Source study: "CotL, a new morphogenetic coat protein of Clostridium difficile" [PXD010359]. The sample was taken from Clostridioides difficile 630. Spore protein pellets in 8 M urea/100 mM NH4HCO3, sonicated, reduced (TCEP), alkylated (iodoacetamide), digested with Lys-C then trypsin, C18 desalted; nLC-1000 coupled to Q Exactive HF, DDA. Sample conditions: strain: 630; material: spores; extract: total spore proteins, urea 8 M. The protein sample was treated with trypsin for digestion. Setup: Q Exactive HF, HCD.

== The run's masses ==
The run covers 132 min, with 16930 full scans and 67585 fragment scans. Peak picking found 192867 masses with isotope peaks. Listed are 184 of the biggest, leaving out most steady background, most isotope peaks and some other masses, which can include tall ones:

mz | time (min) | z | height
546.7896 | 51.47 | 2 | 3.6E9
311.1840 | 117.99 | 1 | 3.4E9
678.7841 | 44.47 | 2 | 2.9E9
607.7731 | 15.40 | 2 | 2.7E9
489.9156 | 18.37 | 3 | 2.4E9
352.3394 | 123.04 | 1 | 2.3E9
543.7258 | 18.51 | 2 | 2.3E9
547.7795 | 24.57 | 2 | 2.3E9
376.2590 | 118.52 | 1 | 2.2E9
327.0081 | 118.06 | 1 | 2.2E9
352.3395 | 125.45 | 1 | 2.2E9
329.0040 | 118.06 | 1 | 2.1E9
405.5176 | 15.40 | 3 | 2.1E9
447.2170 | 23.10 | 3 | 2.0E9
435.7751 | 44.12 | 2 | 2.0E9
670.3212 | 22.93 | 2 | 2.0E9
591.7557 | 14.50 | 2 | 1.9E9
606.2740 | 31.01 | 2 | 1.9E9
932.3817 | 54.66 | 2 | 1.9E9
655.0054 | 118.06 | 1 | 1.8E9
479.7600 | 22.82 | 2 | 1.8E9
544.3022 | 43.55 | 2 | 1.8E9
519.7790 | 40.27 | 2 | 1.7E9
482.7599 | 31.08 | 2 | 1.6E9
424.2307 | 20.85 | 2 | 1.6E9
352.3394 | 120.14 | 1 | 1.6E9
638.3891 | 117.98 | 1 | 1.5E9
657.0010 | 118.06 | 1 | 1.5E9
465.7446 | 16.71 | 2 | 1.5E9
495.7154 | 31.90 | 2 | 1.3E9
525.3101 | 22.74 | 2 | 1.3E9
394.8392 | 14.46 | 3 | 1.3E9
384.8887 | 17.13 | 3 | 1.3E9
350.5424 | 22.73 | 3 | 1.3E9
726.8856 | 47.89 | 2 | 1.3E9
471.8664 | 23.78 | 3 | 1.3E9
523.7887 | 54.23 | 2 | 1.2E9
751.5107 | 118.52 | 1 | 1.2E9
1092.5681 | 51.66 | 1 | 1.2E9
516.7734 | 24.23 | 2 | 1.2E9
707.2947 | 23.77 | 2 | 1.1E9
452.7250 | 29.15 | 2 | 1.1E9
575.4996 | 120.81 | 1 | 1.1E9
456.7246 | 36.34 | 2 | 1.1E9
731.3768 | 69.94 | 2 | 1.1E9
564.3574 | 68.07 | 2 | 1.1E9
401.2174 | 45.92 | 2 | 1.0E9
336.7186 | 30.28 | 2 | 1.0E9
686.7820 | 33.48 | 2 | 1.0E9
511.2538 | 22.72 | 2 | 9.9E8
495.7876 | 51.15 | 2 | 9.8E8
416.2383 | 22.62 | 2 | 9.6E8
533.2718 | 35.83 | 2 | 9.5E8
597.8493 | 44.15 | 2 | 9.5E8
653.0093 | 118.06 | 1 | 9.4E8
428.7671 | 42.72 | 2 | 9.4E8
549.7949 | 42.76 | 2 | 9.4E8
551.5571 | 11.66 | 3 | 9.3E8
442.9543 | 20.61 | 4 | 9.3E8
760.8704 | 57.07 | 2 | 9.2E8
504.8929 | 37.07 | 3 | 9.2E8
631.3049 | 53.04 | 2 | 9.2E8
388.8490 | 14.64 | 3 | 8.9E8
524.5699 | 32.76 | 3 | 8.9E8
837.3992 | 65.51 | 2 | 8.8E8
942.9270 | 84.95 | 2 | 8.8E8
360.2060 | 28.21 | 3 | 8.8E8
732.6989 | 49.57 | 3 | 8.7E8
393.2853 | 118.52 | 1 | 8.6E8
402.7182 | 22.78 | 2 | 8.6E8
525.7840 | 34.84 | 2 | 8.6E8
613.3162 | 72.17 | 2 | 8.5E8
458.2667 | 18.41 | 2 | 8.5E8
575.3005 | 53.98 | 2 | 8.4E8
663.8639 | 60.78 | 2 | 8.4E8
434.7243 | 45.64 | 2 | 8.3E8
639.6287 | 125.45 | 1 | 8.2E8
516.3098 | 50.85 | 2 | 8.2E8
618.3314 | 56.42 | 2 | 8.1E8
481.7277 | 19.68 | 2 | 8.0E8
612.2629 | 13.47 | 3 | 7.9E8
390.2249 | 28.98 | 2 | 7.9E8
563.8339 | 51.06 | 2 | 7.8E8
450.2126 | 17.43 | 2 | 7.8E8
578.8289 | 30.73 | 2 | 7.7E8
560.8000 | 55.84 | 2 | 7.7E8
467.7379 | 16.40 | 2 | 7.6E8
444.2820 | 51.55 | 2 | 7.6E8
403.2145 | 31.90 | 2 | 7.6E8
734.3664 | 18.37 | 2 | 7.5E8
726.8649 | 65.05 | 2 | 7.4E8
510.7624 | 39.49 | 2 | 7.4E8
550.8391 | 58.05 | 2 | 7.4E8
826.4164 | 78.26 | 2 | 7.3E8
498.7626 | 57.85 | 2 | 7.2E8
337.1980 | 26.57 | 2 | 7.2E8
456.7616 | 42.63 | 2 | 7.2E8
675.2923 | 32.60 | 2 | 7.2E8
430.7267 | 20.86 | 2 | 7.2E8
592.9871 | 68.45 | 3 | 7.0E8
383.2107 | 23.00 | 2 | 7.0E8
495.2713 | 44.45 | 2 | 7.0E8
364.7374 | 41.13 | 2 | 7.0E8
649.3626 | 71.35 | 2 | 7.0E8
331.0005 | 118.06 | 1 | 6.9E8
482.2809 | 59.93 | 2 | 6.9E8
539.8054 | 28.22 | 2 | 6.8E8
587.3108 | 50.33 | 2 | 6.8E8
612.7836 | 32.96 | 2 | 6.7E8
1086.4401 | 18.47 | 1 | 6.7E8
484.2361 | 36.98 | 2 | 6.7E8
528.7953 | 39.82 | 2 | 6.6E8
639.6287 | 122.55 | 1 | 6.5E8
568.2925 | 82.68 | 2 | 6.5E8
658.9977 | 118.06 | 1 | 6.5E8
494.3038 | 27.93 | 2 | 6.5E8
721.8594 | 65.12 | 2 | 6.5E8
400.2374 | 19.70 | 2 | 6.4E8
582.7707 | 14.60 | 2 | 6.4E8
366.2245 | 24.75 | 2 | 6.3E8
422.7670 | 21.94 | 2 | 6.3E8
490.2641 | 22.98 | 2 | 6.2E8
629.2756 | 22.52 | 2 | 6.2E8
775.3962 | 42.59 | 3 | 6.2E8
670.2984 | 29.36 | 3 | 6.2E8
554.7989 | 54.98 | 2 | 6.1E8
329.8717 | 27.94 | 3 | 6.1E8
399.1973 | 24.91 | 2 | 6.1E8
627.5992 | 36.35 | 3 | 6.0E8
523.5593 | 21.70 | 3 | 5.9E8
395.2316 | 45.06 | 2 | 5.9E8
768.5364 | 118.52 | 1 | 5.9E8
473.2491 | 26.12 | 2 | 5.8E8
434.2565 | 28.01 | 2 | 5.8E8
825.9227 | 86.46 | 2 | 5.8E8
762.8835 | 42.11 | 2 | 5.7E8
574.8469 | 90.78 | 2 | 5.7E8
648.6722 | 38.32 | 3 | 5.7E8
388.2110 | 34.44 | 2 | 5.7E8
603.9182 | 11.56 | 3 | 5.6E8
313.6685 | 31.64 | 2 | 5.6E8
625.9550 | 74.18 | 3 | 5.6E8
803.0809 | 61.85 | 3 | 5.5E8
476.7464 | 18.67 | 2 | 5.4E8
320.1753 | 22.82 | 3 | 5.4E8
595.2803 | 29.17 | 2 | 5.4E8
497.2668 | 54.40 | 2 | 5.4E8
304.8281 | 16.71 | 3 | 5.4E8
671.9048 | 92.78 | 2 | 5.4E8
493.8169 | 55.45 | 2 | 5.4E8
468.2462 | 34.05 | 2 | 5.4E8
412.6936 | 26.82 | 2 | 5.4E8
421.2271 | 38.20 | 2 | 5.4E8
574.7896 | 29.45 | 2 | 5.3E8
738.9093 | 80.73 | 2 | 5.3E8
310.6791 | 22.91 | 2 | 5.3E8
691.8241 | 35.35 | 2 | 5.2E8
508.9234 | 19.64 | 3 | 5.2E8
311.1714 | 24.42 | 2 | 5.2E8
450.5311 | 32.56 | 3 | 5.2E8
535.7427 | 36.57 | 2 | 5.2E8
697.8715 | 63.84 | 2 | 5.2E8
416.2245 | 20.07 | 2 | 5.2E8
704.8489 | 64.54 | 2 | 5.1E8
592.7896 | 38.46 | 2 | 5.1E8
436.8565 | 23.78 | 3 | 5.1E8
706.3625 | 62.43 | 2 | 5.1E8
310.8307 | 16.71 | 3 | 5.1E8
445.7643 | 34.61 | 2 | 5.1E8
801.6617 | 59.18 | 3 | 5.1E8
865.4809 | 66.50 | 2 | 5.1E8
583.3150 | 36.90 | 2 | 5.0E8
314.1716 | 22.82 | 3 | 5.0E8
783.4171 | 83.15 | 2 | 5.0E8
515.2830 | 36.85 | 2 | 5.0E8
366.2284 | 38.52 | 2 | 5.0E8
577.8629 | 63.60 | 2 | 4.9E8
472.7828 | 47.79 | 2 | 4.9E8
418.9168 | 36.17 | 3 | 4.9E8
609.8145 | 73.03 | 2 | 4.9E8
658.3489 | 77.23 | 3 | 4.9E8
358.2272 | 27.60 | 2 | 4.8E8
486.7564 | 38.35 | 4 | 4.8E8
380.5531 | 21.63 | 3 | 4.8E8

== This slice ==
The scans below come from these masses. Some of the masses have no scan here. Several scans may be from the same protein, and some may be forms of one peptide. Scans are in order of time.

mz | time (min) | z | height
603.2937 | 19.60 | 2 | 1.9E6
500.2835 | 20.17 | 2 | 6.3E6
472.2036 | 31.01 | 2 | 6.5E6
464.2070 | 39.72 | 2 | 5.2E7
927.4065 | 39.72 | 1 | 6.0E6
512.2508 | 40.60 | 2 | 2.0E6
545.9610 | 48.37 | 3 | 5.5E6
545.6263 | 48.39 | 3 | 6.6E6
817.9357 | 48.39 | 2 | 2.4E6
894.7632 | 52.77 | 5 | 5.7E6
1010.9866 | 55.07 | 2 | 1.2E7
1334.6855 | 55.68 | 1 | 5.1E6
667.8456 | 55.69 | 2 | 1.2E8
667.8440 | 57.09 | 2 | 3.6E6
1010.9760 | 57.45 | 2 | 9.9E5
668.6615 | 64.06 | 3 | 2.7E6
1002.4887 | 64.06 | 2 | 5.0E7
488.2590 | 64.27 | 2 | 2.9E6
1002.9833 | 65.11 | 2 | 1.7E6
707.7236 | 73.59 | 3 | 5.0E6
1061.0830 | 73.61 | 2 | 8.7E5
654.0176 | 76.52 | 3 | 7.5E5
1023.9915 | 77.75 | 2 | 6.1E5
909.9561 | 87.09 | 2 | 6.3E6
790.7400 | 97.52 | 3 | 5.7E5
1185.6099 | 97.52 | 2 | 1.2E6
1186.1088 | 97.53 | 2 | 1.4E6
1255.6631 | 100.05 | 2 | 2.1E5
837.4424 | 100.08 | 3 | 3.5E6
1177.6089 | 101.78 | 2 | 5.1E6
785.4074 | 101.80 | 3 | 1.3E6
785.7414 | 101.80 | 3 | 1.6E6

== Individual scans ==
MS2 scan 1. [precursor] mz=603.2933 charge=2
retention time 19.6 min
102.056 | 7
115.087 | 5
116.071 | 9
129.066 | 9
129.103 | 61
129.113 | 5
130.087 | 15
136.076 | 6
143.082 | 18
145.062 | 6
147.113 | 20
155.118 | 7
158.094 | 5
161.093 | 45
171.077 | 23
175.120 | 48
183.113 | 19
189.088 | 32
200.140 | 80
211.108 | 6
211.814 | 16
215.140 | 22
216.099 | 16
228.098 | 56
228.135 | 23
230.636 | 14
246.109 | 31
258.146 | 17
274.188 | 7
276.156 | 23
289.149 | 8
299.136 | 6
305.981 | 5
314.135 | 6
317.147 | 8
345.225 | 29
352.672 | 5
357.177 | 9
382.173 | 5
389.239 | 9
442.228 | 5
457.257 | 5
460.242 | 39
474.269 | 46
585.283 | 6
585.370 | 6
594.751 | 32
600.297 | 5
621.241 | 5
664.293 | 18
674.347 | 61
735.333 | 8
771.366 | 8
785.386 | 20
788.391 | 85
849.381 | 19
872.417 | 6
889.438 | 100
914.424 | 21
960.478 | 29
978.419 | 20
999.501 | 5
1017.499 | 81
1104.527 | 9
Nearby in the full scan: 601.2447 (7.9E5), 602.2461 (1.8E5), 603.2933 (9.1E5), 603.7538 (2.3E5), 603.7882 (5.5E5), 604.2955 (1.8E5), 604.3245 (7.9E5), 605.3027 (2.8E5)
Peptide call: TSGATNAEEAVR
Est. probability: 99%
Protein: Thiazole synthase (thiG, Q186R1)
Interpreted peaks: 175.120 -> y1, 274.188 -> y2, 345.225 -> y3, 474.269 -> y4, 674.347 -> y6, 788.391 -> y7, 889.438 -> y8, 960.478 -> y9, 1017.499 -> y10, 1104.527 -> y11, 189.088 -> b2, 246.109 -> b3, 317.147 -> b4, 158.094 -> y1-NH3, 771.366 -> y7-NH3, 872.417 -> y8-NH3, 171.077 -> b2-H2O, 228.098 -> b3-H2O, 299.136 -> b4-H2O, 161.093 -> a2, 289.149 -> a4, 129.066 -> internal GA, 145.062 -> internal SG, 216.099 -> internal TN, 102.056 -> immonium E, 129.113 -> immonium R

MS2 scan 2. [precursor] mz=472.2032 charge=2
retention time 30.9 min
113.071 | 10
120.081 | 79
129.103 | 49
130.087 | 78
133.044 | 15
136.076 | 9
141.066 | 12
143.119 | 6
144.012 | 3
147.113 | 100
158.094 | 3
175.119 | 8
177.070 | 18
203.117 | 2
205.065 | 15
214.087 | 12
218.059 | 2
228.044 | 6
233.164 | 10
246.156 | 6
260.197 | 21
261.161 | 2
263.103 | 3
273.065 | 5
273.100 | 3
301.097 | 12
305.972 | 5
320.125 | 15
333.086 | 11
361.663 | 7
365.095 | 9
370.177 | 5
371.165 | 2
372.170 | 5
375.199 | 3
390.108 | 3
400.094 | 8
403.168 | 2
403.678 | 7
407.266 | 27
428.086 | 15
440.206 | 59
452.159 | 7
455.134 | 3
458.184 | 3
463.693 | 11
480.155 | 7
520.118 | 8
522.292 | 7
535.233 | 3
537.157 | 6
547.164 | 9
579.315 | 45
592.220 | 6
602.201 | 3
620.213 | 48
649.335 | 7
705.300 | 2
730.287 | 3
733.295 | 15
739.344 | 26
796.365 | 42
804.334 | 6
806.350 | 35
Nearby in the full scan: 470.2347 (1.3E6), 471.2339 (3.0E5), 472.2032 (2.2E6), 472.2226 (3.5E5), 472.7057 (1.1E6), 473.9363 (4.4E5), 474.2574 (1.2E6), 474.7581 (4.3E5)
Peptide call: M(+15.99)GC(+57.02)GDFIK
Est. probability: 99%
Protein: Thiazole synthase (thiG, Q186R1)
Interpreted peaks: 147.113 -> y1, 260.197 -> y2, 407.266 -> y3, 522.292 -> y4, 579.315 -> y5, 739.344 -> y6, 370.177 -> y6 2+, 796.365 -> y7, 205.065 -> b2, 365.095 -> b3, 129.103 -> y1-H2O, 130.087 -> y1-NH3, 361.663 -> y6-NH3 2+, 141.066 -> b2-CH4SO, 301.097 -> b3-CH4SO, 620.213 -> b6-CH4SO, 733.295 -> b7-CH4SO, 177.070 -> a2, 440.206 -> prec-CH4SO 2+, 463.693 -> prec-NH3 2+, 218.059 -> internal GC(+57.02), 233.164 -> internal FI-CO, 261.161 -> internal FI, 263.103 -> internal DF, 320.125 -> internal GDF, 333.086 -> internal C(+57.02)GD, 390.108 -> internal GC(+57.02)GD, 480.155 -> internal C(+57.02)GDF, 120.081 -> immonium F, 133.044 -> immonium C(cam)

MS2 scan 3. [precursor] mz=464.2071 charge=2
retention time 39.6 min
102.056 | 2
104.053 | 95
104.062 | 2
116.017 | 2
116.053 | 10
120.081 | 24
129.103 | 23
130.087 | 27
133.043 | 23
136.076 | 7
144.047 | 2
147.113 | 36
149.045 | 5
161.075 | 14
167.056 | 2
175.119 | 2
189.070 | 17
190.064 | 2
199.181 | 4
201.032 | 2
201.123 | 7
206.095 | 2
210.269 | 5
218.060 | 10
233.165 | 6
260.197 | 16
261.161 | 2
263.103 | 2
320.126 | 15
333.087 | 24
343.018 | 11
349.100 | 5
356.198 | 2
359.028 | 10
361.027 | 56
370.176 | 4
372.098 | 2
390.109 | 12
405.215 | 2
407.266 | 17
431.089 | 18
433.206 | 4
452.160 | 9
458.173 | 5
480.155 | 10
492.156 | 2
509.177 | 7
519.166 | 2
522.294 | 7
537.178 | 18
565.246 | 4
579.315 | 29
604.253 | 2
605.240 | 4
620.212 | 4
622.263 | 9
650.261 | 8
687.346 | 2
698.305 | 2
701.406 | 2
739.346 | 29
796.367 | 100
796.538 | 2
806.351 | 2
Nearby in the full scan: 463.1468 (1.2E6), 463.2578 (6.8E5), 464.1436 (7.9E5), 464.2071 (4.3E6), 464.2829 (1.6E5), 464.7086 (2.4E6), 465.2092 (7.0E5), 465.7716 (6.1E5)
Relative to scan 2, the neutral mass is about 15.99 Da lighter. The peaks in common include that scan's y1, y2, y3, y4, y5, y6, y6 2+ and y7. Shifted by that mass: that scan's b2 to 189.070, b3 to 349.100.
Peptide call: MGC(+57.02)GDFIK
Est. probability: 99%
Protein: Thiazole synthase (thiG, Q186R1)
Interpreted peaks: 147.113 -> y1, 260.197 -> y2, 407.266 -> y3, 522.294 -> y4, 579.315 -> y5, 739.346 -> y6, 370.176 -> y6 2+, 796.367 -> y7, 189.070 -> b2, 349.100 -> b3, 129.103 -> y1-H2O, 130.087 -> y1-NH3, 161.075 -> a2, 190.064 -> internal GC(+57.02)-CO, 218.060 -> internal GC(+57.02), 233.165 -> internal FI-CO, 261.161 -> internal FI, 263.103 -> internal DF, 320.126 -> internal GDF, 333.087 -> internal C(+57.02)GD, 390.109 -> internal GC(+57.02)GD, 433.206 -> internal GDFI, 480.155 -> internal C(+57.02)GDF, 104.053 -> immonium M, 120.081 -> immonium F, 133.043 -> immonium C(cam)

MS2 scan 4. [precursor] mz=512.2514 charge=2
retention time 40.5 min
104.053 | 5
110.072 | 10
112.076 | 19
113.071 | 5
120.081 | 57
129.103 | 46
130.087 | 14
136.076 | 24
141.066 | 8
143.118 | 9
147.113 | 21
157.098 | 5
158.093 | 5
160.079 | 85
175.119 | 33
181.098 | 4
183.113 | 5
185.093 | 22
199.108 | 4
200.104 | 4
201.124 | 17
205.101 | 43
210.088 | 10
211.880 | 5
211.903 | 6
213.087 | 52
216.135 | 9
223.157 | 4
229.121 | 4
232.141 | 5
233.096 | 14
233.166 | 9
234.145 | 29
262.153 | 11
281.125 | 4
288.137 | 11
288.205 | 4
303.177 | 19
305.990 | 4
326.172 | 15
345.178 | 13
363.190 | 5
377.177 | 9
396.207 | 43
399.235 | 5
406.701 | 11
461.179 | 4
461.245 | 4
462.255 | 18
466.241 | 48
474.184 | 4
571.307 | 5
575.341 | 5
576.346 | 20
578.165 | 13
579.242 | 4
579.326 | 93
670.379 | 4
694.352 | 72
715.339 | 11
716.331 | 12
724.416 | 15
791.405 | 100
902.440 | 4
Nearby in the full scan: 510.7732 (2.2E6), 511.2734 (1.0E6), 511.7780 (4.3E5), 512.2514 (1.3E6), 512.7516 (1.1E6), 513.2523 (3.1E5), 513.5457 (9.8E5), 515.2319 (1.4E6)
Peptide call: MTPDLYAGR
Est. probability: 99%
Protein: Thiazole synthase (thiG, Q186R1)
Interpreted peaks: 175.119 -> y1, 232.141 -> y2, 303.177 -> y3, 466.241 -> y4, 579.326 -> y5, 694.352 -> y6, 791.405 -> y7, 396.207 -> y7 2+, 233.096 -> b2, 158.093 -> y1-NH3, 205.101 -> a2, 181.098 -> internal TP-H2O, 185.093 -> internal PD-CO, 199.108 -> internal TP, 201.124 -> internal DL-CO, 213.087 -> internal PD, 229.121 -> internal DL, 326.172 -> internal PDL, 104.053 -> immonium M, 136.076 -> immonium Y

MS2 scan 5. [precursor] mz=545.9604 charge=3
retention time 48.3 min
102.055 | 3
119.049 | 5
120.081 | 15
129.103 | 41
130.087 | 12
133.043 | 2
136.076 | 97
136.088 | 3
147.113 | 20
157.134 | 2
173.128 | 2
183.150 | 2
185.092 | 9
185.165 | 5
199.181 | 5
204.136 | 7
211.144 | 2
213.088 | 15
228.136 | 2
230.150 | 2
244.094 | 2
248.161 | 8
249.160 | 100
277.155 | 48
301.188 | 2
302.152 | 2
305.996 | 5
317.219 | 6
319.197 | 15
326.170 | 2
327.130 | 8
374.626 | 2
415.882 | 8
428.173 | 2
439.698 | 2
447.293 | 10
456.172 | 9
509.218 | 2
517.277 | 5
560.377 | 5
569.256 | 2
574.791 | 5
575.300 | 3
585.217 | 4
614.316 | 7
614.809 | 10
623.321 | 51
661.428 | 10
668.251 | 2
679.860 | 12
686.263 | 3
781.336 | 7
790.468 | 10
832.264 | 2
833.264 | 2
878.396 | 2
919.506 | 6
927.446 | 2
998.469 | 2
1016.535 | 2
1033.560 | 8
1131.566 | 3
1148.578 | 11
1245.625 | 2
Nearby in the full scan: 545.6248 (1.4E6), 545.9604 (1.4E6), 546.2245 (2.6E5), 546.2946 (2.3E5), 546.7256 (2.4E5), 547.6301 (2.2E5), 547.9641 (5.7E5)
Peptide call: YLLPDNEETIKATK selected as M+1
Est. probability: 99%
Protein: Thiazole synthase (thiG, Q186R1)
Interpreted peaks: 147.113 -> y1, 248.161 -> y2, 319.197 -> y3, 447.293 -> y4, 560.377 -> y5, 661.428 -> y6, 790.468 -> y7, 919.506 -> y8, 1033.560 -> y9, 517.277 -> y9 2+, 1148.578 -> y10, 574.791 -> y10 2+, 1245.625 -> y11, 623.321 -> y11 2+, 415.882 -> y11 3+, 679.860 -> y12 2+, 277.155 -> b2, 129.103 -> y1-H2O, 130.087 -> y1-NH3, 230.150 -> y2-H2O, 301.188 -> y3-H2O, 1016.535 -> y9-NH3, 614.316 -> y11-H2O 2+, 614.809 -> y11-NH3 2+, 249.160 -> a2, 183.150 -> internal LP-CO, 185.092 -> internal PD-CO, 211.144 -> internal LP, 213.088 -> internal PD, 244.094 -> internal NE, 326.170 -> internal LPD, 327.130 -> internal PDN, 456.172 -> internal PDNE, 585.217 -> internal PDNEE, 686.263 -> internal PDNEET, 102.055 -> immonium E, 136.076 -> immonium Y

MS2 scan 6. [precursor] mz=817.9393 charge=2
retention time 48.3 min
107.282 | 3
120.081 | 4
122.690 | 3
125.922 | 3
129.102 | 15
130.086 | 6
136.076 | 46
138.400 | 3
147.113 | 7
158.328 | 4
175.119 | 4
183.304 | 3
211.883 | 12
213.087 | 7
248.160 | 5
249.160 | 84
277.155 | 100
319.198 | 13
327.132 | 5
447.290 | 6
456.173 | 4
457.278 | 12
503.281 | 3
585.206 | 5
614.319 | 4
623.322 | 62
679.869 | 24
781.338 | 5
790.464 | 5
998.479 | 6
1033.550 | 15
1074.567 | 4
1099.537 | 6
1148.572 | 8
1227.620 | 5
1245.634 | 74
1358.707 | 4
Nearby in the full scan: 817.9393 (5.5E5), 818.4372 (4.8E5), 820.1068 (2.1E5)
Peptide call: YLLPDNEETIKATK
Est. probability: 99%
Protein: Thiazole synthase (thiG, Q186R1)
Interpreted peaks: 147.113 -> y1, 248.160 -> y2, 319.198 -> y3, 447.290 -> y4, 790.464 -> y7, 1033.550 -> y9, 1148.572 -> y10, 1245.634 -> y11, 623.322 -> y11 2+, 1358.707 -> y12, 679.869 -> y12 2+, 277.155 -> b2, 129.102 -> y1-H2O, 130.086 -> y1-NH3, 1227.620 -> y11-H2O, 614.319 -> y11-H2O 2+, 249.160 -> a2, 213.087 -> internal PD, 327.132 -> internal PDN, 456.173 -> internal PDNE, 136.076 -> immonium Y

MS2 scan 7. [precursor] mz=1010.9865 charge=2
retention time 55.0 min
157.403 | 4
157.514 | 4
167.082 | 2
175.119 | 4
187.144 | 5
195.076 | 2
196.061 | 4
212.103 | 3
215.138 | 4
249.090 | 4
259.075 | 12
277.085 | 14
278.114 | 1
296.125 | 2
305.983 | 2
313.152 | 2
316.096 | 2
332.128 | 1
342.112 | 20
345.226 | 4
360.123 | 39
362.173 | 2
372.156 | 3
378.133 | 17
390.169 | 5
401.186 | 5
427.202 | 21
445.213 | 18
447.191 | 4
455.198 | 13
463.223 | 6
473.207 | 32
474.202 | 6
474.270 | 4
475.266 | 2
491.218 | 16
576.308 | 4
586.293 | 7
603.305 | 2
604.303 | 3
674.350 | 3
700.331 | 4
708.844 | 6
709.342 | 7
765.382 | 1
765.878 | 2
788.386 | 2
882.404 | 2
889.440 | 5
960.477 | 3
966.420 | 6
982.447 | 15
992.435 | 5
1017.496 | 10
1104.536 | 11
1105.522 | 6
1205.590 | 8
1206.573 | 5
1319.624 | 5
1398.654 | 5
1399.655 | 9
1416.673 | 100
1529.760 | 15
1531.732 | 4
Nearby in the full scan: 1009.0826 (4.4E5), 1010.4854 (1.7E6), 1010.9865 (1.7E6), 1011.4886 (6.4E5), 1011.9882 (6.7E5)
Peptide call: EM(+15.99)TILPNTSGATNAEEAVR selected as M+1
Est. probability: 99%
Protein: Thiazole synthase (thiG, Q186R1)
Interpreted peaks: 175.119 -> y1, 345.226 -> y3, 474.270 -> y4, 603.305 -> y5, 674.350 -> y6, 788.386 -> y7, 889.440 -> y8, 960.477 -> y9, 1017.496 -> y10, 1104.536 -> y11, 1205.590 -> y12, 1319.624 -> y13, 1416.673 -> y14, 708.844 -> y14 2+, 1529.760 -> y15, 765.382 -> y15 2+, 277.085 -> b2, 378.133 -> b3, 491.218 -> b4, 604.303 -> b5, 1398.654 -> y14-H2O, 700.331 -> y14-NH3 2+, 259.075 -> b2-H2O, 360.123 -> b3-H2O, 473.207 -> b4-H2O, 586.293 -> b5-H2O, 1399.655 -> b14-H2O, 249.090 -> a2, 463.223 -> a4, 576.308 -> a5, 187.144 -> internal TI-CO, 212.103 -> internal PN, 215.138 -> internal TI, 313.152 -> internal PNT, 362.173 -> internal M(+15.99)TI, 709.342 -> y14 2+ 13C, 765.878 -> y15 2+ 13C

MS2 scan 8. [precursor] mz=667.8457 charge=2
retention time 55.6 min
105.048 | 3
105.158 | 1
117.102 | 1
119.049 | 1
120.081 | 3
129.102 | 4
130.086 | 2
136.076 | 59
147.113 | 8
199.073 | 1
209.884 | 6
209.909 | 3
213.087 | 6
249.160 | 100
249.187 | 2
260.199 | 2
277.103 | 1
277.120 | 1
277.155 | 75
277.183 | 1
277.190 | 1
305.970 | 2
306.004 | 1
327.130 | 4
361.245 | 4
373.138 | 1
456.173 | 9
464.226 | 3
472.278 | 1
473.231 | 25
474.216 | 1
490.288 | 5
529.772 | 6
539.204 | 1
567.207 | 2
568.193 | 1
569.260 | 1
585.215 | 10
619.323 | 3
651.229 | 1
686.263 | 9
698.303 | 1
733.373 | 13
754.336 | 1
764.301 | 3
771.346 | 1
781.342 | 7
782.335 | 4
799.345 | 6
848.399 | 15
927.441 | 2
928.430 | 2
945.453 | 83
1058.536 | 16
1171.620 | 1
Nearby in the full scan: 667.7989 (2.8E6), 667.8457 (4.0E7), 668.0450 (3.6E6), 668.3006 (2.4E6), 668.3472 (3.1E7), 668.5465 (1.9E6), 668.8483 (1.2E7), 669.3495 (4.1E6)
Compared with scan 6, the neutral mass is about 300.19 Da lighter. The peaks in common include that scan's b2 and y1. Shifted by that mass, divided by the ion's charge: that scan's y7 to 490.288 (y4 here), y9 to 733.373 (y6 here), y10 to 848.399 (y7 here), y11 to 945.453 (y8 here), y11 2+ to 473.231 (y8 2+ here).
Peptide call: YLLPDNEETIK
Est. probability: 99%
Protein: Thiazole synthase (thiG, Q186R1)
Interpreted peaks: 147.113 -> y1, 260.199 -> y2, 361.245 -> y3, 490.288 -> y4, 733.373 -> y6, 848.399 -> y7, 945.453 -> y8, 473.231 -> y8 2+, 1058.536 -> y9, 529.772 -> y9 2+, 1171.620 -> y10, 277.155 -> b2, 129.102 -> y1-H2O, 130.086 -> y1-NH3, 472.278 -> y4-H2O, 927.441 -> y8-H2O, 928.430 -> y8-NH3, 464.226 -> y8-H2O 2+, 249.160 -> a2, 213.087 -> internal PD, 327.130 -> internal PDN, 373.138 -> internal NEE, 456.173 -> internal PDNE, 585.215 -> internal PDNEE, 686.263 -> internal PDNEET, 136.076 -> immonium Y

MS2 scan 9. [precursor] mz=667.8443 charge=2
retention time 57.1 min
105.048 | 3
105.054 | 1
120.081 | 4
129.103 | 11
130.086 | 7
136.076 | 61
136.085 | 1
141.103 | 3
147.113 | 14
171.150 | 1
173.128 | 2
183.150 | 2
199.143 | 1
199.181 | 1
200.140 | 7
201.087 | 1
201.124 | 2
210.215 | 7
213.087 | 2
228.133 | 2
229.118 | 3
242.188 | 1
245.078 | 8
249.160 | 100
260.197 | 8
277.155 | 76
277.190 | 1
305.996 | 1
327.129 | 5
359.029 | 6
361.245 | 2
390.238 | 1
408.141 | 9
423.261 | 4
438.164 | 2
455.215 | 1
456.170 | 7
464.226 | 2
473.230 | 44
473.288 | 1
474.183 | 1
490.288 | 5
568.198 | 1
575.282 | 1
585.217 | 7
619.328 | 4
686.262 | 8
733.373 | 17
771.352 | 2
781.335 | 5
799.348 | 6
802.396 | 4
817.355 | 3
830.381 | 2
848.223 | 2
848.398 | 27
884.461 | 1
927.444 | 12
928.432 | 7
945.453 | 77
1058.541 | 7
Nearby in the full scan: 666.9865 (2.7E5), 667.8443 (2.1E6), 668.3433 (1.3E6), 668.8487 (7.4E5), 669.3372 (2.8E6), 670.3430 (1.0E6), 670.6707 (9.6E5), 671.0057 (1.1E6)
The same precursor as scan 8, but 2 min later. Recurring here: scan 8's y2, y3, y4, y6, y7, y8, y8 2+ and y9.
Peptide call: YLLPDNEETIK
Est. probability: 99%
Protein: Thiazole synthase (thiG, Q186R1)
Interpreted peaks: 147.113 -> y1, 260.197 -> y2, 361.245 -> y3, 490.288 -> y4, 619.328 -> y5, 733.373 -> y6, 848.398 -> y7, 945.453 -> y8, 473.230 -> y8 2+, 1058.541 -> y9, 277.155 -> b2, 390.238 -> b3, 129.103 -> y1-H2O, 130.086 -> y1-NH3, 242.188 -> y2-H2O, 927.444 -> y8-H2O, 928.432 -> y8-NH3, 464.226 -> y8-H2O 2+, 249.160 -> a2, 213.087 -> internal PD, 327.129 -> internal PDN, 456.170 -> internal PDNE, 474.183 -> internal NEET, 585.217 -> internal PDNEE, 686.262 -> internal PDNEET, 136.076 -> immonium Y

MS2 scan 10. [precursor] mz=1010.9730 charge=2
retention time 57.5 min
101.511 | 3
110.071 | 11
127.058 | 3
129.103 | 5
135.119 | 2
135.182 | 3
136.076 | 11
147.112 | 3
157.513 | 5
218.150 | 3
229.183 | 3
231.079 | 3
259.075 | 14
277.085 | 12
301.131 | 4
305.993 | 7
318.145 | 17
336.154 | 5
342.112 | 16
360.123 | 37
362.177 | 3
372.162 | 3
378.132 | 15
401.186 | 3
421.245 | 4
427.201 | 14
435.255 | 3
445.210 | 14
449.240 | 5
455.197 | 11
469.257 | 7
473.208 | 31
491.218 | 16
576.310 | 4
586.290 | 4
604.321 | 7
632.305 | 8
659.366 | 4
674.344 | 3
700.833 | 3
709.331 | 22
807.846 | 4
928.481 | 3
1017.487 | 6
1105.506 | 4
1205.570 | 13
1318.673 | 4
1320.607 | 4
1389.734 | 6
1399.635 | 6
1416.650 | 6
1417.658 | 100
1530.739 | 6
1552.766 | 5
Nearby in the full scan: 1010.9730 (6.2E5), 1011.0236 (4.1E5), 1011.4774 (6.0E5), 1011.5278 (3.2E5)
Peptide call: EM(+15.99)TILPN(+0.98)TSGATNAEEAVR
Est. probability: 85%
Protein: Thiazole synthase (thiG, Q186R1)
Interpreted peaks: 674.344 -> y6, 1017.487 -> y10, 1205.570 -> y12, 1320.607 -> y13, 1417.658 -> y14, 709.331 -> y14 2+, 1530.739 -> y15, 277.085 -> b2, 378.132 -> b3, 491.218 -> b4, 1399.635 -> y14-H2O, 259.075 -> b2-H2O, 360.123 -> b3-H2O, 473.208 -> b4-H2O, 586.290 -> b5-H2O

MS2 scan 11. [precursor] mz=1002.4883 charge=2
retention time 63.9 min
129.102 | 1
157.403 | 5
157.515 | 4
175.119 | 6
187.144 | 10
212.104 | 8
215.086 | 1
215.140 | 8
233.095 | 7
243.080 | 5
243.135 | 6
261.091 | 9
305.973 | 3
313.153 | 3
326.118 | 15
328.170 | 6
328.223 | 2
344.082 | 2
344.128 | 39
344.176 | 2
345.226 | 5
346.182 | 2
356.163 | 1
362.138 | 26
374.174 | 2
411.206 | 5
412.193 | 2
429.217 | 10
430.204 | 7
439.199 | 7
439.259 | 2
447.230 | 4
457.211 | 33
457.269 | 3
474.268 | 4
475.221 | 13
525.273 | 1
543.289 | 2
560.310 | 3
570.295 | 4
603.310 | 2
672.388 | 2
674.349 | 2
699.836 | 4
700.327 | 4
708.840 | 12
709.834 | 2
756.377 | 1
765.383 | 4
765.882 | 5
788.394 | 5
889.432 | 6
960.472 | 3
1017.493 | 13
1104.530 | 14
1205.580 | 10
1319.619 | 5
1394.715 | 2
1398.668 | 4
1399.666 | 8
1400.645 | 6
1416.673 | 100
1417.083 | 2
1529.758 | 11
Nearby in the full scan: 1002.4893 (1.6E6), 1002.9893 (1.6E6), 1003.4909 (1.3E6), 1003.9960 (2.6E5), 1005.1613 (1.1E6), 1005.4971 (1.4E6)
Against scan 1, this peptide measures about 798.39 Da heavier. Recurring here: scan 1's y3, y4, y6, y7, y8, y9, y10 and y11.
Peptide call: EMTILPNTSGATNAEEAVR
Est. probability: 99%
Protein: Thiazole synthase (thiG, Q186R1)
Interpreted peaks: 175.119 -> y1, 345.226 -> y3, 474.268 -> y4, 603.310 -> y5, 674.349 -> y6, 788.394 -> y7, 889.432 -> y8, 960.472 -> y9, 1017.493 -> y10, 1104.530 -> y11, 1205.580 -> y12, 1319.619 -> y13, 1416.673 -> y14, 708.840 -> y14 2+, 1529.758 -> y15, 765.383 -> y15 2+, 261.091 -> b2, 362.138 -> b3, 475.221 -> b4, 1398.668 -> y14-H2O, 699.836 -> y14-H2O 2+, 700.327 -> y14-NH3 2+, 756.377 -> y15-H2O 2+, 243.080 -> b2-H2O, 344.128 -> b3-H2O, 457.211 -> b4-H2O, 570.295 -> b5-H2O, 233.095 -> a2, 447.230 -> a4, 187.144 -> internal TI-CO, 212.104 -> internal PN, 215.140 -> internal TI, 313.153 -> internal PNT, 328.170 -> internal MTI-H2O, 328.223 -> internal TIL, 346.182 -> internal MTI, 765.882 -> y15 2+ 13C

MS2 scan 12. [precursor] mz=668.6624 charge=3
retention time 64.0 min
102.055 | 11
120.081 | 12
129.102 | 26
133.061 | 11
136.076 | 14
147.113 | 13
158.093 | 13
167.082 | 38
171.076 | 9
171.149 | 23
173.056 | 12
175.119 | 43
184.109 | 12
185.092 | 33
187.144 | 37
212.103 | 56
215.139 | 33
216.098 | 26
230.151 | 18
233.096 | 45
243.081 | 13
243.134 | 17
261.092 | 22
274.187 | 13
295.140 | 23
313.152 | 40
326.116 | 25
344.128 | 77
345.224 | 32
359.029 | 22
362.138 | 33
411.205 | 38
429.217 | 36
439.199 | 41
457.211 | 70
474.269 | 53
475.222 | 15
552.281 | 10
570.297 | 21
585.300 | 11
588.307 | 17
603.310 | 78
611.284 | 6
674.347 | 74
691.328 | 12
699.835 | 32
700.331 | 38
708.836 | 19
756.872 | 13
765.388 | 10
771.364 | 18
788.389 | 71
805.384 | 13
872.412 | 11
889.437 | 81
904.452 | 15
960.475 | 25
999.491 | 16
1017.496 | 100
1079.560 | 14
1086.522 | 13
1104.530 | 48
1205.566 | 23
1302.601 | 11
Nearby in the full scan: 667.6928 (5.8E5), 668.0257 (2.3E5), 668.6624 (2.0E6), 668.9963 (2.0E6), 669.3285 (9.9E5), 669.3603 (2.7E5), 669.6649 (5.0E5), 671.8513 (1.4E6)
Same neutral mass as scan 11, at another charge and at about the same time. Shared peaks include that scan's y7, y8, y9, y10, y11, y12, y14 2+ and y15 2+.
Peptide call: EMTILPNTSGATNAEEAVR
Est. probability: 99%
Protein: Thiazole synthase (thiG, Q186R1)
Interpreted peaks: 175.119 -> y1, 274.187 -> y2, 345.224 -> y3, 474.269 -> y4, 603.310 -> y5, 674.347 -> y6, 788.389 -> y7, 889.437 -> y8, 960.475 -> y9, 1017.496 -> y10, 1104.530 -> y11, 1205.566 -> y12, 708.836 -> y14 2+, 765.388 -> y15 2+, 261.092 -> b2, 362.138 -> b3, 475.222 -> b4, 588.307 -> b5, 158.093 -> y1-NH3, 585.300 -> y5-H2O, 771.364 -> y7-NH3, 872.412 -> y8-NH3, 999.491 -> y10-H2O, 1086.522 -> y11-H2O, 1302.601 -> y13-NH3, 699.835 -> y14-H2O 2+, 700.331 -> y14-NH3 2+, 756.872 -> y15-NH3 2+, 243.081 -> b2-H2O, 344.128 -> b3-H2O, 457.211 -> b4-H2O, 570.297 -> b5-H2O, 102.055 -> a1, 233.096 -> a2, 184.109 -> internal PN-CO, 187.144 -> internal TI-CO, 212.103 -> internal PN, 215.139 -> internal TI, 216.098 -> internal NT, 295.140 -> internal PNT-H2O, 313.152 -> internal PNT

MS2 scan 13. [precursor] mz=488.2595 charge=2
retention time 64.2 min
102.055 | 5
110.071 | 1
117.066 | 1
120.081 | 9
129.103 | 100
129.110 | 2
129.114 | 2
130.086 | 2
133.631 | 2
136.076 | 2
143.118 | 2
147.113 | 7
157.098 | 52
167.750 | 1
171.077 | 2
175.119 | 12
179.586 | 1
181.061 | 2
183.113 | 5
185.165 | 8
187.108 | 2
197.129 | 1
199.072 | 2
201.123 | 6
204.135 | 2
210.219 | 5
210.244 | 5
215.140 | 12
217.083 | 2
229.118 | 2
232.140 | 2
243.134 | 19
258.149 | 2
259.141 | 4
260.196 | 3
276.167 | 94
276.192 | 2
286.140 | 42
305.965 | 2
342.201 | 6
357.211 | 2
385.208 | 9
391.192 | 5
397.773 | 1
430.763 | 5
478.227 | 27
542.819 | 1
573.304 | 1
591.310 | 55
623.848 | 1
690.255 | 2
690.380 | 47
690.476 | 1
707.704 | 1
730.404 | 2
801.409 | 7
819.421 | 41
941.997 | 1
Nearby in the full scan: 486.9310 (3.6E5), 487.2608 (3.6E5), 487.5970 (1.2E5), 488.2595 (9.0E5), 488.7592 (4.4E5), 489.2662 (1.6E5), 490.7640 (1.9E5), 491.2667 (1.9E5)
Peptide call: (+43.01)-IEVISDTR
Est. probability: 90%
Protein: Thiazole synthase (thiG, Q186R1)
Interpreted peaks: 175.119 -> y1, 276.167 -> y2, 391.192 -> y3, 478.227 -> y4, 591.310 -> y5, 690.380 -> y6, 819.421 -> y7, 157.098 -> b1, 286.140 -> b2, 385.208 -> b3, 259.141 -> y2-NH3, 573.304 -> y5-H2O, 129.103 -> a1, 357.211 -> a3, 183.113 -> internal IS-H2O, 199.072 -> internal DT-H2O, 201.123 -> internal IS, 217.083 -> internal DT, 229.118 -> internal EV, 342.201 -> internal EVI, 102.055 -> immonium E, 129.114 -> immonium R

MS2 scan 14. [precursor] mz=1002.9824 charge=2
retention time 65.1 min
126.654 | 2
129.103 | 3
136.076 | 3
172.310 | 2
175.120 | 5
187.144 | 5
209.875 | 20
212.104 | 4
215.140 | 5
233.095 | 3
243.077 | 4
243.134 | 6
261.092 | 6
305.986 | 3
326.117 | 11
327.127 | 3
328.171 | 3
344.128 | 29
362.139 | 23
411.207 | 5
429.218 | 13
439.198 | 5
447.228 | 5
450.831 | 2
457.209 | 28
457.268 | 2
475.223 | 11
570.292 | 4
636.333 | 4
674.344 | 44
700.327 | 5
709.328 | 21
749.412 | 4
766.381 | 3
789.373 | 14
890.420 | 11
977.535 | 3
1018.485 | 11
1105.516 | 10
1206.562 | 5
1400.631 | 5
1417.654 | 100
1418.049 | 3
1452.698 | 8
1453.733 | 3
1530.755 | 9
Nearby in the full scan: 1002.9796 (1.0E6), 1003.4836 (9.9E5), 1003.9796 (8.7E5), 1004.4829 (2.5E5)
Against scan 12, the neutral mass is about 0.98 Da heavier. Recurring here: scan 12's b2, b3, b4, y1 and y6. Shifted by that mass: scan 12's y7 to 789.373, y8 to 890.420, y10 to 1018.485, y11 to 1105.516, y12 to 1206.562.
Peptide call: EMTILPNTSGATN(+0.98)AEEAVR
Est. probability: 98%
Protein: Thiazole synthase (thiG, Q186R1)
Interpreted peaks: 175.120 -> y1, 674.344 -> y6, 789.373 -> y7, 890.420 -> y8, 1018.485 -> y10, 1105.516 -> y11, 1206.562 -> y12, 1417.654 -> y14, 709.328 -> y14 2+, 1530.755 -> y15, 261.092 -> b2, 362.139 -> b3, 475.223 -> b4, 1400.631 -> y14-NH3, 700.327 -> y14-H2O 2+, 243.077 -> b2-H2O, 344.128 -> b3-H2O, 457.209 -> b4-H2O, 570.292 -> b5-H2O, 233.095 -> a2, 447.228 -> a4, 187.144 -> internal TI-CO, 212.104 -> internal PN, 215.140 -> internal TI

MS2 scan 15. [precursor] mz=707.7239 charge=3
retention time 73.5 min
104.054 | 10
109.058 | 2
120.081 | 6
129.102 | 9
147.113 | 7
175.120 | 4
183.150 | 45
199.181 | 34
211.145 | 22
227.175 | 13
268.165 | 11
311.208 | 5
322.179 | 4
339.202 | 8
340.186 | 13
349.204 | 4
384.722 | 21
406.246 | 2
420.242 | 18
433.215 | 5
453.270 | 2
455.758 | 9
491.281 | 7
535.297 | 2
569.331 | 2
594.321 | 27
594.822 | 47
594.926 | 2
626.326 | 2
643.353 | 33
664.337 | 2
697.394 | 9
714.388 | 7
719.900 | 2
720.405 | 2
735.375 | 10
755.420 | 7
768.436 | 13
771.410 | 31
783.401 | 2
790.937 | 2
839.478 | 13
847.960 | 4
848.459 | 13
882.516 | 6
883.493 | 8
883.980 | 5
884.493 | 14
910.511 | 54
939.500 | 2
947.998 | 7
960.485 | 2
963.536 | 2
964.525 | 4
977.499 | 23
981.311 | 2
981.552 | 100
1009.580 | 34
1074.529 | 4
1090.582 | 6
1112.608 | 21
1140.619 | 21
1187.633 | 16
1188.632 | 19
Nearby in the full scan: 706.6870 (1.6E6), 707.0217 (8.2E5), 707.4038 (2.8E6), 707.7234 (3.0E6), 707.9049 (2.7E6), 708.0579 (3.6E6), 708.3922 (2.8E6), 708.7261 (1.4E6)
Peptide call: RLIEANAAAVMPLGAPIGSNR
Est. probability: 99%
Protein: Thiazole synthase (thiG, Q186R1)
Interpreted peaks: 175.120 -> y1, 433.215 -> y4, 643.353 -> y6, 322.179 -> y6 2+, 714.388 -> y7, 771.410 -> y8, 884.493 -> y9, 981.552 -> y10, 491.281 -> y10 2+, 697.394 -> b6, 349.204 -> b6 2+, 768.436 -> b7, 384.722 -> b7 2+, 839.478 -> b8, 420.242 -> b8 2+, 910.511 -> b9, 455.758 -> b9 2+, 1009.580 -> b10, 1140.619 -> b11, 626.326 -> y6-NH3, 963.536 -> y10-H2O, 964.525 -> y10-NH3, 882.516 -> a9, 183.150 -> internal PL-CO, 199.181 -> internal LI-CO, 211.145 -> internal PL, 227.175 -> internal LI, 268.165 -> internal PLG, 339.202 -> internal PLGA, 104.054 -> immonium M

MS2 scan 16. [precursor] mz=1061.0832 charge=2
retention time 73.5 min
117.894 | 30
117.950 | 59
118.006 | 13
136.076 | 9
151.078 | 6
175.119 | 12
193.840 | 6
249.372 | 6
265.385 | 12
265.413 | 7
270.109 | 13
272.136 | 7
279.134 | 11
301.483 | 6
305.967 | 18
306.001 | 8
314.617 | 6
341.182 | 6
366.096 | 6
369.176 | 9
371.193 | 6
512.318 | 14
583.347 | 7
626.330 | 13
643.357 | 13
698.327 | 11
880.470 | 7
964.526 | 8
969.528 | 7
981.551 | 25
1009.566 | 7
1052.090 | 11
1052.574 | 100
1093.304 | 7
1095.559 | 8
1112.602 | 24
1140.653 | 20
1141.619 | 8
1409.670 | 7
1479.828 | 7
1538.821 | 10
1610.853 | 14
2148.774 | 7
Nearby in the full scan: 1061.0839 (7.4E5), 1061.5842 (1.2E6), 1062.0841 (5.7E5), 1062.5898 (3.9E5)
Same neutral mass as scan 15, in a different charge state and at about the same time. Recurring here: that scan's b10, y1, y6 and y10.
Peptide call: RLIEANAAAVMPLGAPIGSNR
Est. probability: 90%
Protein: Thiazole synthase (thiG, Q186R1)
Interpreted peaks: 175.119 -> y1, 643.357 -> y6, 981.551 -> y10, 1112.602 -> y11, 1538.821 -> y16, 512.318 -> b4, 583.347 -> b5, 1009.566 -> b10, 272.136 -> y2-NH3, 626.330 -> y6-NH3, 964.526 -> y10-NH3, 1095.559 -> y11-NH3, 1052.090 -> prec-H2O 2+, 1052.574 -> prec-NH3 2+

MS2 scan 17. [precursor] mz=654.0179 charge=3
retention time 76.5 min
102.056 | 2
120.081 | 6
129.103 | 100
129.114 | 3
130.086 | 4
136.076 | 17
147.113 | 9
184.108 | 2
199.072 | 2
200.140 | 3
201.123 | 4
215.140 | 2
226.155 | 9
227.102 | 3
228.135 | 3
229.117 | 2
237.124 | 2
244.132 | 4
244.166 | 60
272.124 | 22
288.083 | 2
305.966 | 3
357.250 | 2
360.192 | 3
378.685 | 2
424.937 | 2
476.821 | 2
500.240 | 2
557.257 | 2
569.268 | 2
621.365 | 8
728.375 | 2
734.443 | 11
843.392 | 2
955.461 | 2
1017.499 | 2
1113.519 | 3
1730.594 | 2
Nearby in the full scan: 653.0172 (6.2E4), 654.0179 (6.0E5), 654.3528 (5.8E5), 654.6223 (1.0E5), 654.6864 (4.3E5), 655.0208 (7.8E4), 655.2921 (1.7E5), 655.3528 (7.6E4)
Peptide call: (+57.02)-VDLDNKQENILTYIPK
Est. probability: 70%
Protein: Thiazole synthase (thiG, Q186R1), if the peptide is right
Interpreted peaks: 147.113 -> y1, 244.166 -> y2, 357.250 -> y3, 621.365 -> y5, 734.443 -> y6, 272.124 -> b2, 500.240 -> b4, 1113.519 -> b9, 557.257 -> b9 2+, 130.086 -> y1-NH3, 226.155 -> y2-H2O, 129.103 -> a1, 244.132 -> a2, 200.140 -> internal NI-CO, 201.123 -> internal DL-CO, 215.140 -> internal LT, 228.135 -> internal NI, 229.117 -> internal DL, 102.056 -> immonium E, 136.076 -> immonium Y

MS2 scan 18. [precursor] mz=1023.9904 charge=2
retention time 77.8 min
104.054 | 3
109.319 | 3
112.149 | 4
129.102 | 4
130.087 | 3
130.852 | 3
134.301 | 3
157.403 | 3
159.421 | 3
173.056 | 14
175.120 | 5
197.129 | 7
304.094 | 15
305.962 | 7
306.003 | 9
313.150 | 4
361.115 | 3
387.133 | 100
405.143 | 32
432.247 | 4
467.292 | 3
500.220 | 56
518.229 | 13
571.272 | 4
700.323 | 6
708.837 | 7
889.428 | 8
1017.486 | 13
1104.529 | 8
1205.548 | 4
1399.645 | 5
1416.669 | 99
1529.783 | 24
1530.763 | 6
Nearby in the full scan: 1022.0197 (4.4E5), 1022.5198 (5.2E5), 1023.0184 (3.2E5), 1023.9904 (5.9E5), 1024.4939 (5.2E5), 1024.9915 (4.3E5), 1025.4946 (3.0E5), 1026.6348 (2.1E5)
Relative to scan 12, this peptide measures about 43.00 Da heavier. Shared peaks include that scan's y1, y8, y10, y11 and y14 2+. Moved by the same mass: scan 12's b2 to 304.094, b3 to 405.143, b4 to 518.229.
Peptide call: (+43.01)-EMTILPNTSGATNAEEAVR
Est. probability: 90%
Protein: Thiazole synthase (thiG, Q186R1)
Interpreted peaks: 175.120 -> y1, 889.428 -> y8, 1017.486 -> y10, 1104.529 -> y11, 1416.669 -> y14, 708.837 -> y14 2+, 1529.783 -> y15, 173.056 -> b1, 304.094 -> b2, 405.143 -> b3, 518.229 -> b4, 1399.645 -> y14-NH3, 700.323 -> y14-NH3 2+, 387.133 -> b3-H2O, 500.220 -> b4-H2O, 313.150 -> internal PNT, 104.054 -> immonium M

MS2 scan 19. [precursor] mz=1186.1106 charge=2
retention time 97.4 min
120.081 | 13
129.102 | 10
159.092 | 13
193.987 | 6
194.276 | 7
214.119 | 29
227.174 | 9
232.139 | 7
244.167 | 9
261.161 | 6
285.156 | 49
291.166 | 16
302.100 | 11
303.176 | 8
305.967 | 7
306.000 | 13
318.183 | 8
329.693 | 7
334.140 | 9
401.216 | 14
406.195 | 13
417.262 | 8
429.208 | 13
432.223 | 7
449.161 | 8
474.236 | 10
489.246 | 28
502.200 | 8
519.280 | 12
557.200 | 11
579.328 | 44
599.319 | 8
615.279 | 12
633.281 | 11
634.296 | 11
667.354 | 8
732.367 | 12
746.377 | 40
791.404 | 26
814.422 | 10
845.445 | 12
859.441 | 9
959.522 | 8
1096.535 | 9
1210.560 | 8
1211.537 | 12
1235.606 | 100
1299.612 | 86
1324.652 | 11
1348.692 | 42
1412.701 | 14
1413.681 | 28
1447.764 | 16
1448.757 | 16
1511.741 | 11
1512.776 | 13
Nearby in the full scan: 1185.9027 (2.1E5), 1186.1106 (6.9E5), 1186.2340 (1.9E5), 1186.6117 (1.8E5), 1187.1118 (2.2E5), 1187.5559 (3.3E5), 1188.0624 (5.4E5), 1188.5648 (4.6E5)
Peptide call: ILADEGFIVLPYM(+15.99)TPDLYAGR selected as M+1
Est. probability: 90%
Protein: Thiazole synthase (thiG, Q186R1)
Interpreted peaks: 232.139 -> y2, 303.176 -> y3, 579.328 -> y5, 791.404 -> y7, 1299.612 -> y11, 1412.701 -> y12, 1511.741 -> y13, 227.174 -> b2, 746.377 -> b7, 859.441 -> b8, 1235.606 -> y11-CH4SO, 1348.692 -> y12-CH4SO, 302.100 -> internal DEG, 318.183 -> internal GFI, 334.140 -> internal EGF, 120.081 -> immonium F

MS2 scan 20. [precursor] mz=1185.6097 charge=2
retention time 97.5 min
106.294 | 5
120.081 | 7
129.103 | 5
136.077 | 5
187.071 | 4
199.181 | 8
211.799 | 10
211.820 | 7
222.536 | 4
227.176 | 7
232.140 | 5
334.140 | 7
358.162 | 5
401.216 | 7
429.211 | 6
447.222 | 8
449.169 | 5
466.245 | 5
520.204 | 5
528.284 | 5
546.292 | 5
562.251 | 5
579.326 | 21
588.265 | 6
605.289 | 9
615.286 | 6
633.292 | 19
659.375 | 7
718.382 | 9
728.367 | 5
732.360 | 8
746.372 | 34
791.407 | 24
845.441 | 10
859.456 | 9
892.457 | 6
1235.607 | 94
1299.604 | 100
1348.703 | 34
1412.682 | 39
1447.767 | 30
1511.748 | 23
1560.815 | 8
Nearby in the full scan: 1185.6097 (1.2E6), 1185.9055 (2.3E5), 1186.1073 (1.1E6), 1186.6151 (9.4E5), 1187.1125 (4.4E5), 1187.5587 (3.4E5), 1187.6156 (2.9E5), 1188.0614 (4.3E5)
Against scan 4, this peptide measures about 1346.72 Da heavier. Shared peaks include scan 4's y2, y4, y5 and y7.
Peptide call: ILADEGFIVLPYM(+15.99)TPDLYAGR
Est. probability: 99%
Protein: Thiazole synthase (thiG, Q186R1)
Interpreted peaks: 232.140 -> y2, 466.245 -> y4, 579.326 -> y5, 791.407 -> y7, 892.457 -> y8, 1299.604 -> y11, 1412.682 -> y12, 1511.748 -> y13, 227.176 -> b2, 746.372 -> b7, 859.456 -> b8, 1235.607 -> y11-CH4SO, 1447.767 -> y13-CH4SO, 728.367 -> b7-H2O, 199.181 -> a2, 718.382 -> a7, 187.071 -> internal AD, 334.140 -> internal EGF, 447.222 -> internal EGFI, 449.169 -> internal DEGF, 120.081 -> immonium F, 136.077 -> immonium Y

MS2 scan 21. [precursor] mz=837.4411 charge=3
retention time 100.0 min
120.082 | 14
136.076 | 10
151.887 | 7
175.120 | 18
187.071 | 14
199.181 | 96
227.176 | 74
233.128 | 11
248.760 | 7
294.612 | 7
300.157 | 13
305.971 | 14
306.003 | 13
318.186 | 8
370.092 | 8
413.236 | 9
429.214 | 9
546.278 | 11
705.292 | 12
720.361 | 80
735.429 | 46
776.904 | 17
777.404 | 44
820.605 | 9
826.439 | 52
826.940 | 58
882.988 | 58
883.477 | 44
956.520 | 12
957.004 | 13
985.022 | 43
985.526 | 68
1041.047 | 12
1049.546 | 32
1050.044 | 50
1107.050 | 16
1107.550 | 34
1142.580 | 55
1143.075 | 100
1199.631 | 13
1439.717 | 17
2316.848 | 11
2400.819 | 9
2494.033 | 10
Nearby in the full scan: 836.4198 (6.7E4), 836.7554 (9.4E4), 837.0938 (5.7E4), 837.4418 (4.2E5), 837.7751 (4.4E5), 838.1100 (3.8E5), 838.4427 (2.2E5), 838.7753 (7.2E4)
Peptide call: ILADEGFIVLPYMTPDLYAGRR
Est. probability: 99%
Protein: Thiazole synthase (thiG, Q186R1)
Interpreted peaks: 175.120 -> y1, 735.429 -> y6, 1439.717 -> y12, 720.361 -> y12 2+, 776.904 -> y13 2+, 826.439 -> y14 2+, 882.988 -> y15 2+, 956.520 -> y16 2+, 985.022 -> y17 2+, 1049.546 -> y18 2+, 1142.580 -> y20 2+, 227.176 -> b2, 199.181 -> a2, 187.071 -> internal AD, 300.157 -> internal LAD, 705.292 -> internal PYMTPD, 120.082 -> immonium F, 136.076 -> immonium Y, 826.940 -> y14 2+ 13C, 985.526 -> y17 2+ 13C, 1050.044 -> y18 2+ 13C, 1143.075 -> y20 2+ 13C

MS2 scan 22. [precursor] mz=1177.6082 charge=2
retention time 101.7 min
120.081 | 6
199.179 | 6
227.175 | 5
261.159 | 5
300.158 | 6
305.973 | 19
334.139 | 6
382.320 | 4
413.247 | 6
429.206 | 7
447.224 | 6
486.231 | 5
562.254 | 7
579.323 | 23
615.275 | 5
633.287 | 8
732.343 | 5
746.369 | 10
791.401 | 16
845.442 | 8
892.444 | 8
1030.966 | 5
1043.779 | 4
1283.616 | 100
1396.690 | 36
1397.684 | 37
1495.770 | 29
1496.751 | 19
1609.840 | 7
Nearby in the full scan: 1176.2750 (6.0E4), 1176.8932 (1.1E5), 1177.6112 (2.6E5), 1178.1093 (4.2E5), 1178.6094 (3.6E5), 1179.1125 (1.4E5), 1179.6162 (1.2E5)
Relative to scan 20, this peptide measures about 16.00 Da lighter. The peaks in common include that scan's b2, b7, y5, y7 and y8. Shifted by that mass: that scan's y11 to 1283.616, y12 to 1396.690, y13 to 1495.770.
Peptide call: ILADEGFIVLPYMTPDLYAGR
Est. probability: 90%
Protein: Thiazole synthase (thiG, Q186R1)
Interpreted peaks: 579.323 -> y5, 791.401 -> y7, 892.444 -> y8, 1283.616 -> y11, 1396.690 -> y12, 1495.770 -> y13, 227.175 -> b2, 746.369 -> b7, 199.179 -> a2, 261.159 -> internal FI, 334.139 -> internal EGF, 447.224 -> internal EGFI, 120.081 -> immonium F, 1397.684 -> y12 13C

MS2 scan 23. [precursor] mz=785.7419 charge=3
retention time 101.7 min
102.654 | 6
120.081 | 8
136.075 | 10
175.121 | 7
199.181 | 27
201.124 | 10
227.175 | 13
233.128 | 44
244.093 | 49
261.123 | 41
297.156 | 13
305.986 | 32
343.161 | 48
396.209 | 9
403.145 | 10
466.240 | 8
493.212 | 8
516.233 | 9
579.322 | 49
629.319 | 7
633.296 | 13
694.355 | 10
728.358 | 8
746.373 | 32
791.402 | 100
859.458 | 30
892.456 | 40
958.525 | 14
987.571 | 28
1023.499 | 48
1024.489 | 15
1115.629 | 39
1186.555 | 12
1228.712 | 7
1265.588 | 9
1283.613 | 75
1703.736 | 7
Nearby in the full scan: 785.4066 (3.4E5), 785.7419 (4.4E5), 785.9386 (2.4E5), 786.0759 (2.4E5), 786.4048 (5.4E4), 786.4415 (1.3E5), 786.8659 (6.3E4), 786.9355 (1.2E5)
Peptide call: ILADEGFIVLPYMTPDLYAGR selected as M+1
Est. probability: 99%
Protein: Thiazole synthase (thiG, Q186R1)
Interpreted peaks: 175.121 -> y1, 466.240 -> y4, 579.322 -> y5, 694.355 -> y6, 791.402 -> y7, 396.209 -> y7 2+, 892.456 -> y8, 1023.499 -> y9, 1186.555 -> y10, 1283.613 -> y11, 227.175 -> b2, 746.373 -> b7, 859.458 -> b8, 958.525 -> b9, 1265.588 -> y11-H2O, 633.296 -> y11-H2O 2+, 728.358 -> b7-H2O, 199.181 -> a2, 233.128 -> internal PY-CO, 261.123 -> internal PY, 493.212 -> internal PYMT, 120.081 -> immonium F, 136.075 -> immonium Y

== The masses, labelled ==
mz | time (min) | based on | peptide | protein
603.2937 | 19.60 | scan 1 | TSGATNAEEAVR | thiG
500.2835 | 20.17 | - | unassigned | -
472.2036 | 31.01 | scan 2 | M(+15.99)GC(+57.02)GDFIK | thiG
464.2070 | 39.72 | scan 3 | MGC(+57.02)GDFIK | thiG
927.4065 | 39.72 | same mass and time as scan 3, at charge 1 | MGC(+57.02)GDFIK | thiG
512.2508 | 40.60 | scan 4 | MTPDLYAGR | thiG
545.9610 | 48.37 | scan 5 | YLLPDNEETIKATK selected as M+1 | thiG
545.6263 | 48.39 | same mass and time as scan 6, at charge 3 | YLLPDNEETIKATK | thiG
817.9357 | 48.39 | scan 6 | YLLPDNEETIKATK | thiG
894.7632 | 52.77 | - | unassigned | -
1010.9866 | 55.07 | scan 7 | EM(+15.99)TILPNTSGATNAEEAVR selected as M+1 | thiG
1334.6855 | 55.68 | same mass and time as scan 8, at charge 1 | YLLPDNEETIK | thiG
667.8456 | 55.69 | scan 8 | YLLPDNEETIK | thiG
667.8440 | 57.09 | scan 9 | YLLPDNEETIK | thiG
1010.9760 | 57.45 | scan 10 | EM(+15.99)TILPN(+0.98)TSGATNAEEAVR | thiG
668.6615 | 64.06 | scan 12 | EMTILPNTSGATNAEEAVR | thiG
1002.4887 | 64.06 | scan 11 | EMTILPNTSGATNAEEAVR | thiG
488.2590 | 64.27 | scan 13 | (+43.01)-IEVISDTR | thiG
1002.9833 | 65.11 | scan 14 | EMTILPNTSGATN(+0.98)AEEAVR | thiG
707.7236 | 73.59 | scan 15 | RLIEANAAAVMPLGAPIGSNR | thiG
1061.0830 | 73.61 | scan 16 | RLIEANAAAVMPLGAPIGSNR | thiG
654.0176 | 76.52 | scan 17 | (+57.02)-VDLDNKQENILTYIPK (uncertain) | thiG, if the peptide is right
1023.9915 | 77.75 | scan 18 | (+43.01)-EMTILPNTSGATNAEEAVR | thiG
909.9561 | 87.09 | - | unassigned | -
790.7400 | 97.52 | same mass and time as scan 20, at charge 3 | ILADEGFIVLPYM(+15.99)TPDLYAGR | thiG
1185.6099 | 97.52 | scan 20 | ILADEGFIVLPYM(+15.99)TPDLYAGR | thiG
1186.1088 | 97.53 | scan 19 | ILADEGFIVLPYM(+15.99)TPDLYAGR selected as M+1 | thiG
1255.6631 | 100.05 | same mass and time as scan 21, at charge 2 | ILADEGFIVLPYMTPDLYAGRR | thiG
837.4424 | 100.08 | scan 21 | ILADEGFIVLPYMTPDLYAGRR | thiG
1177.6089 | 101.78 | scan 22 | ILADEGFIVLPYMTPDLYAGR | thiG
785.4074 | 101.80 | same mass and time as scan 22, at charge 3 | ILADEGFIVLPYMTPDLYAGR | thiG
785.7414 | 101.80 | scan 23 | ILADEGFIVLPYMTPDLYAGR selected as M+1 | thiG

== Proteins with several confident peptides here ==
- Scans 1, 2, 3, 4, 5, 6, 7, 8, 9, 10, 11, 12, 13, 14, 15, 16, 18, 19, 20, 21, 22 and 23: 10 peptides of Thiazole synthase (thiG, Q186R1). These scans cover residues 63-81 and 89-160 of its 256 residues. Scan 17 may belong here too.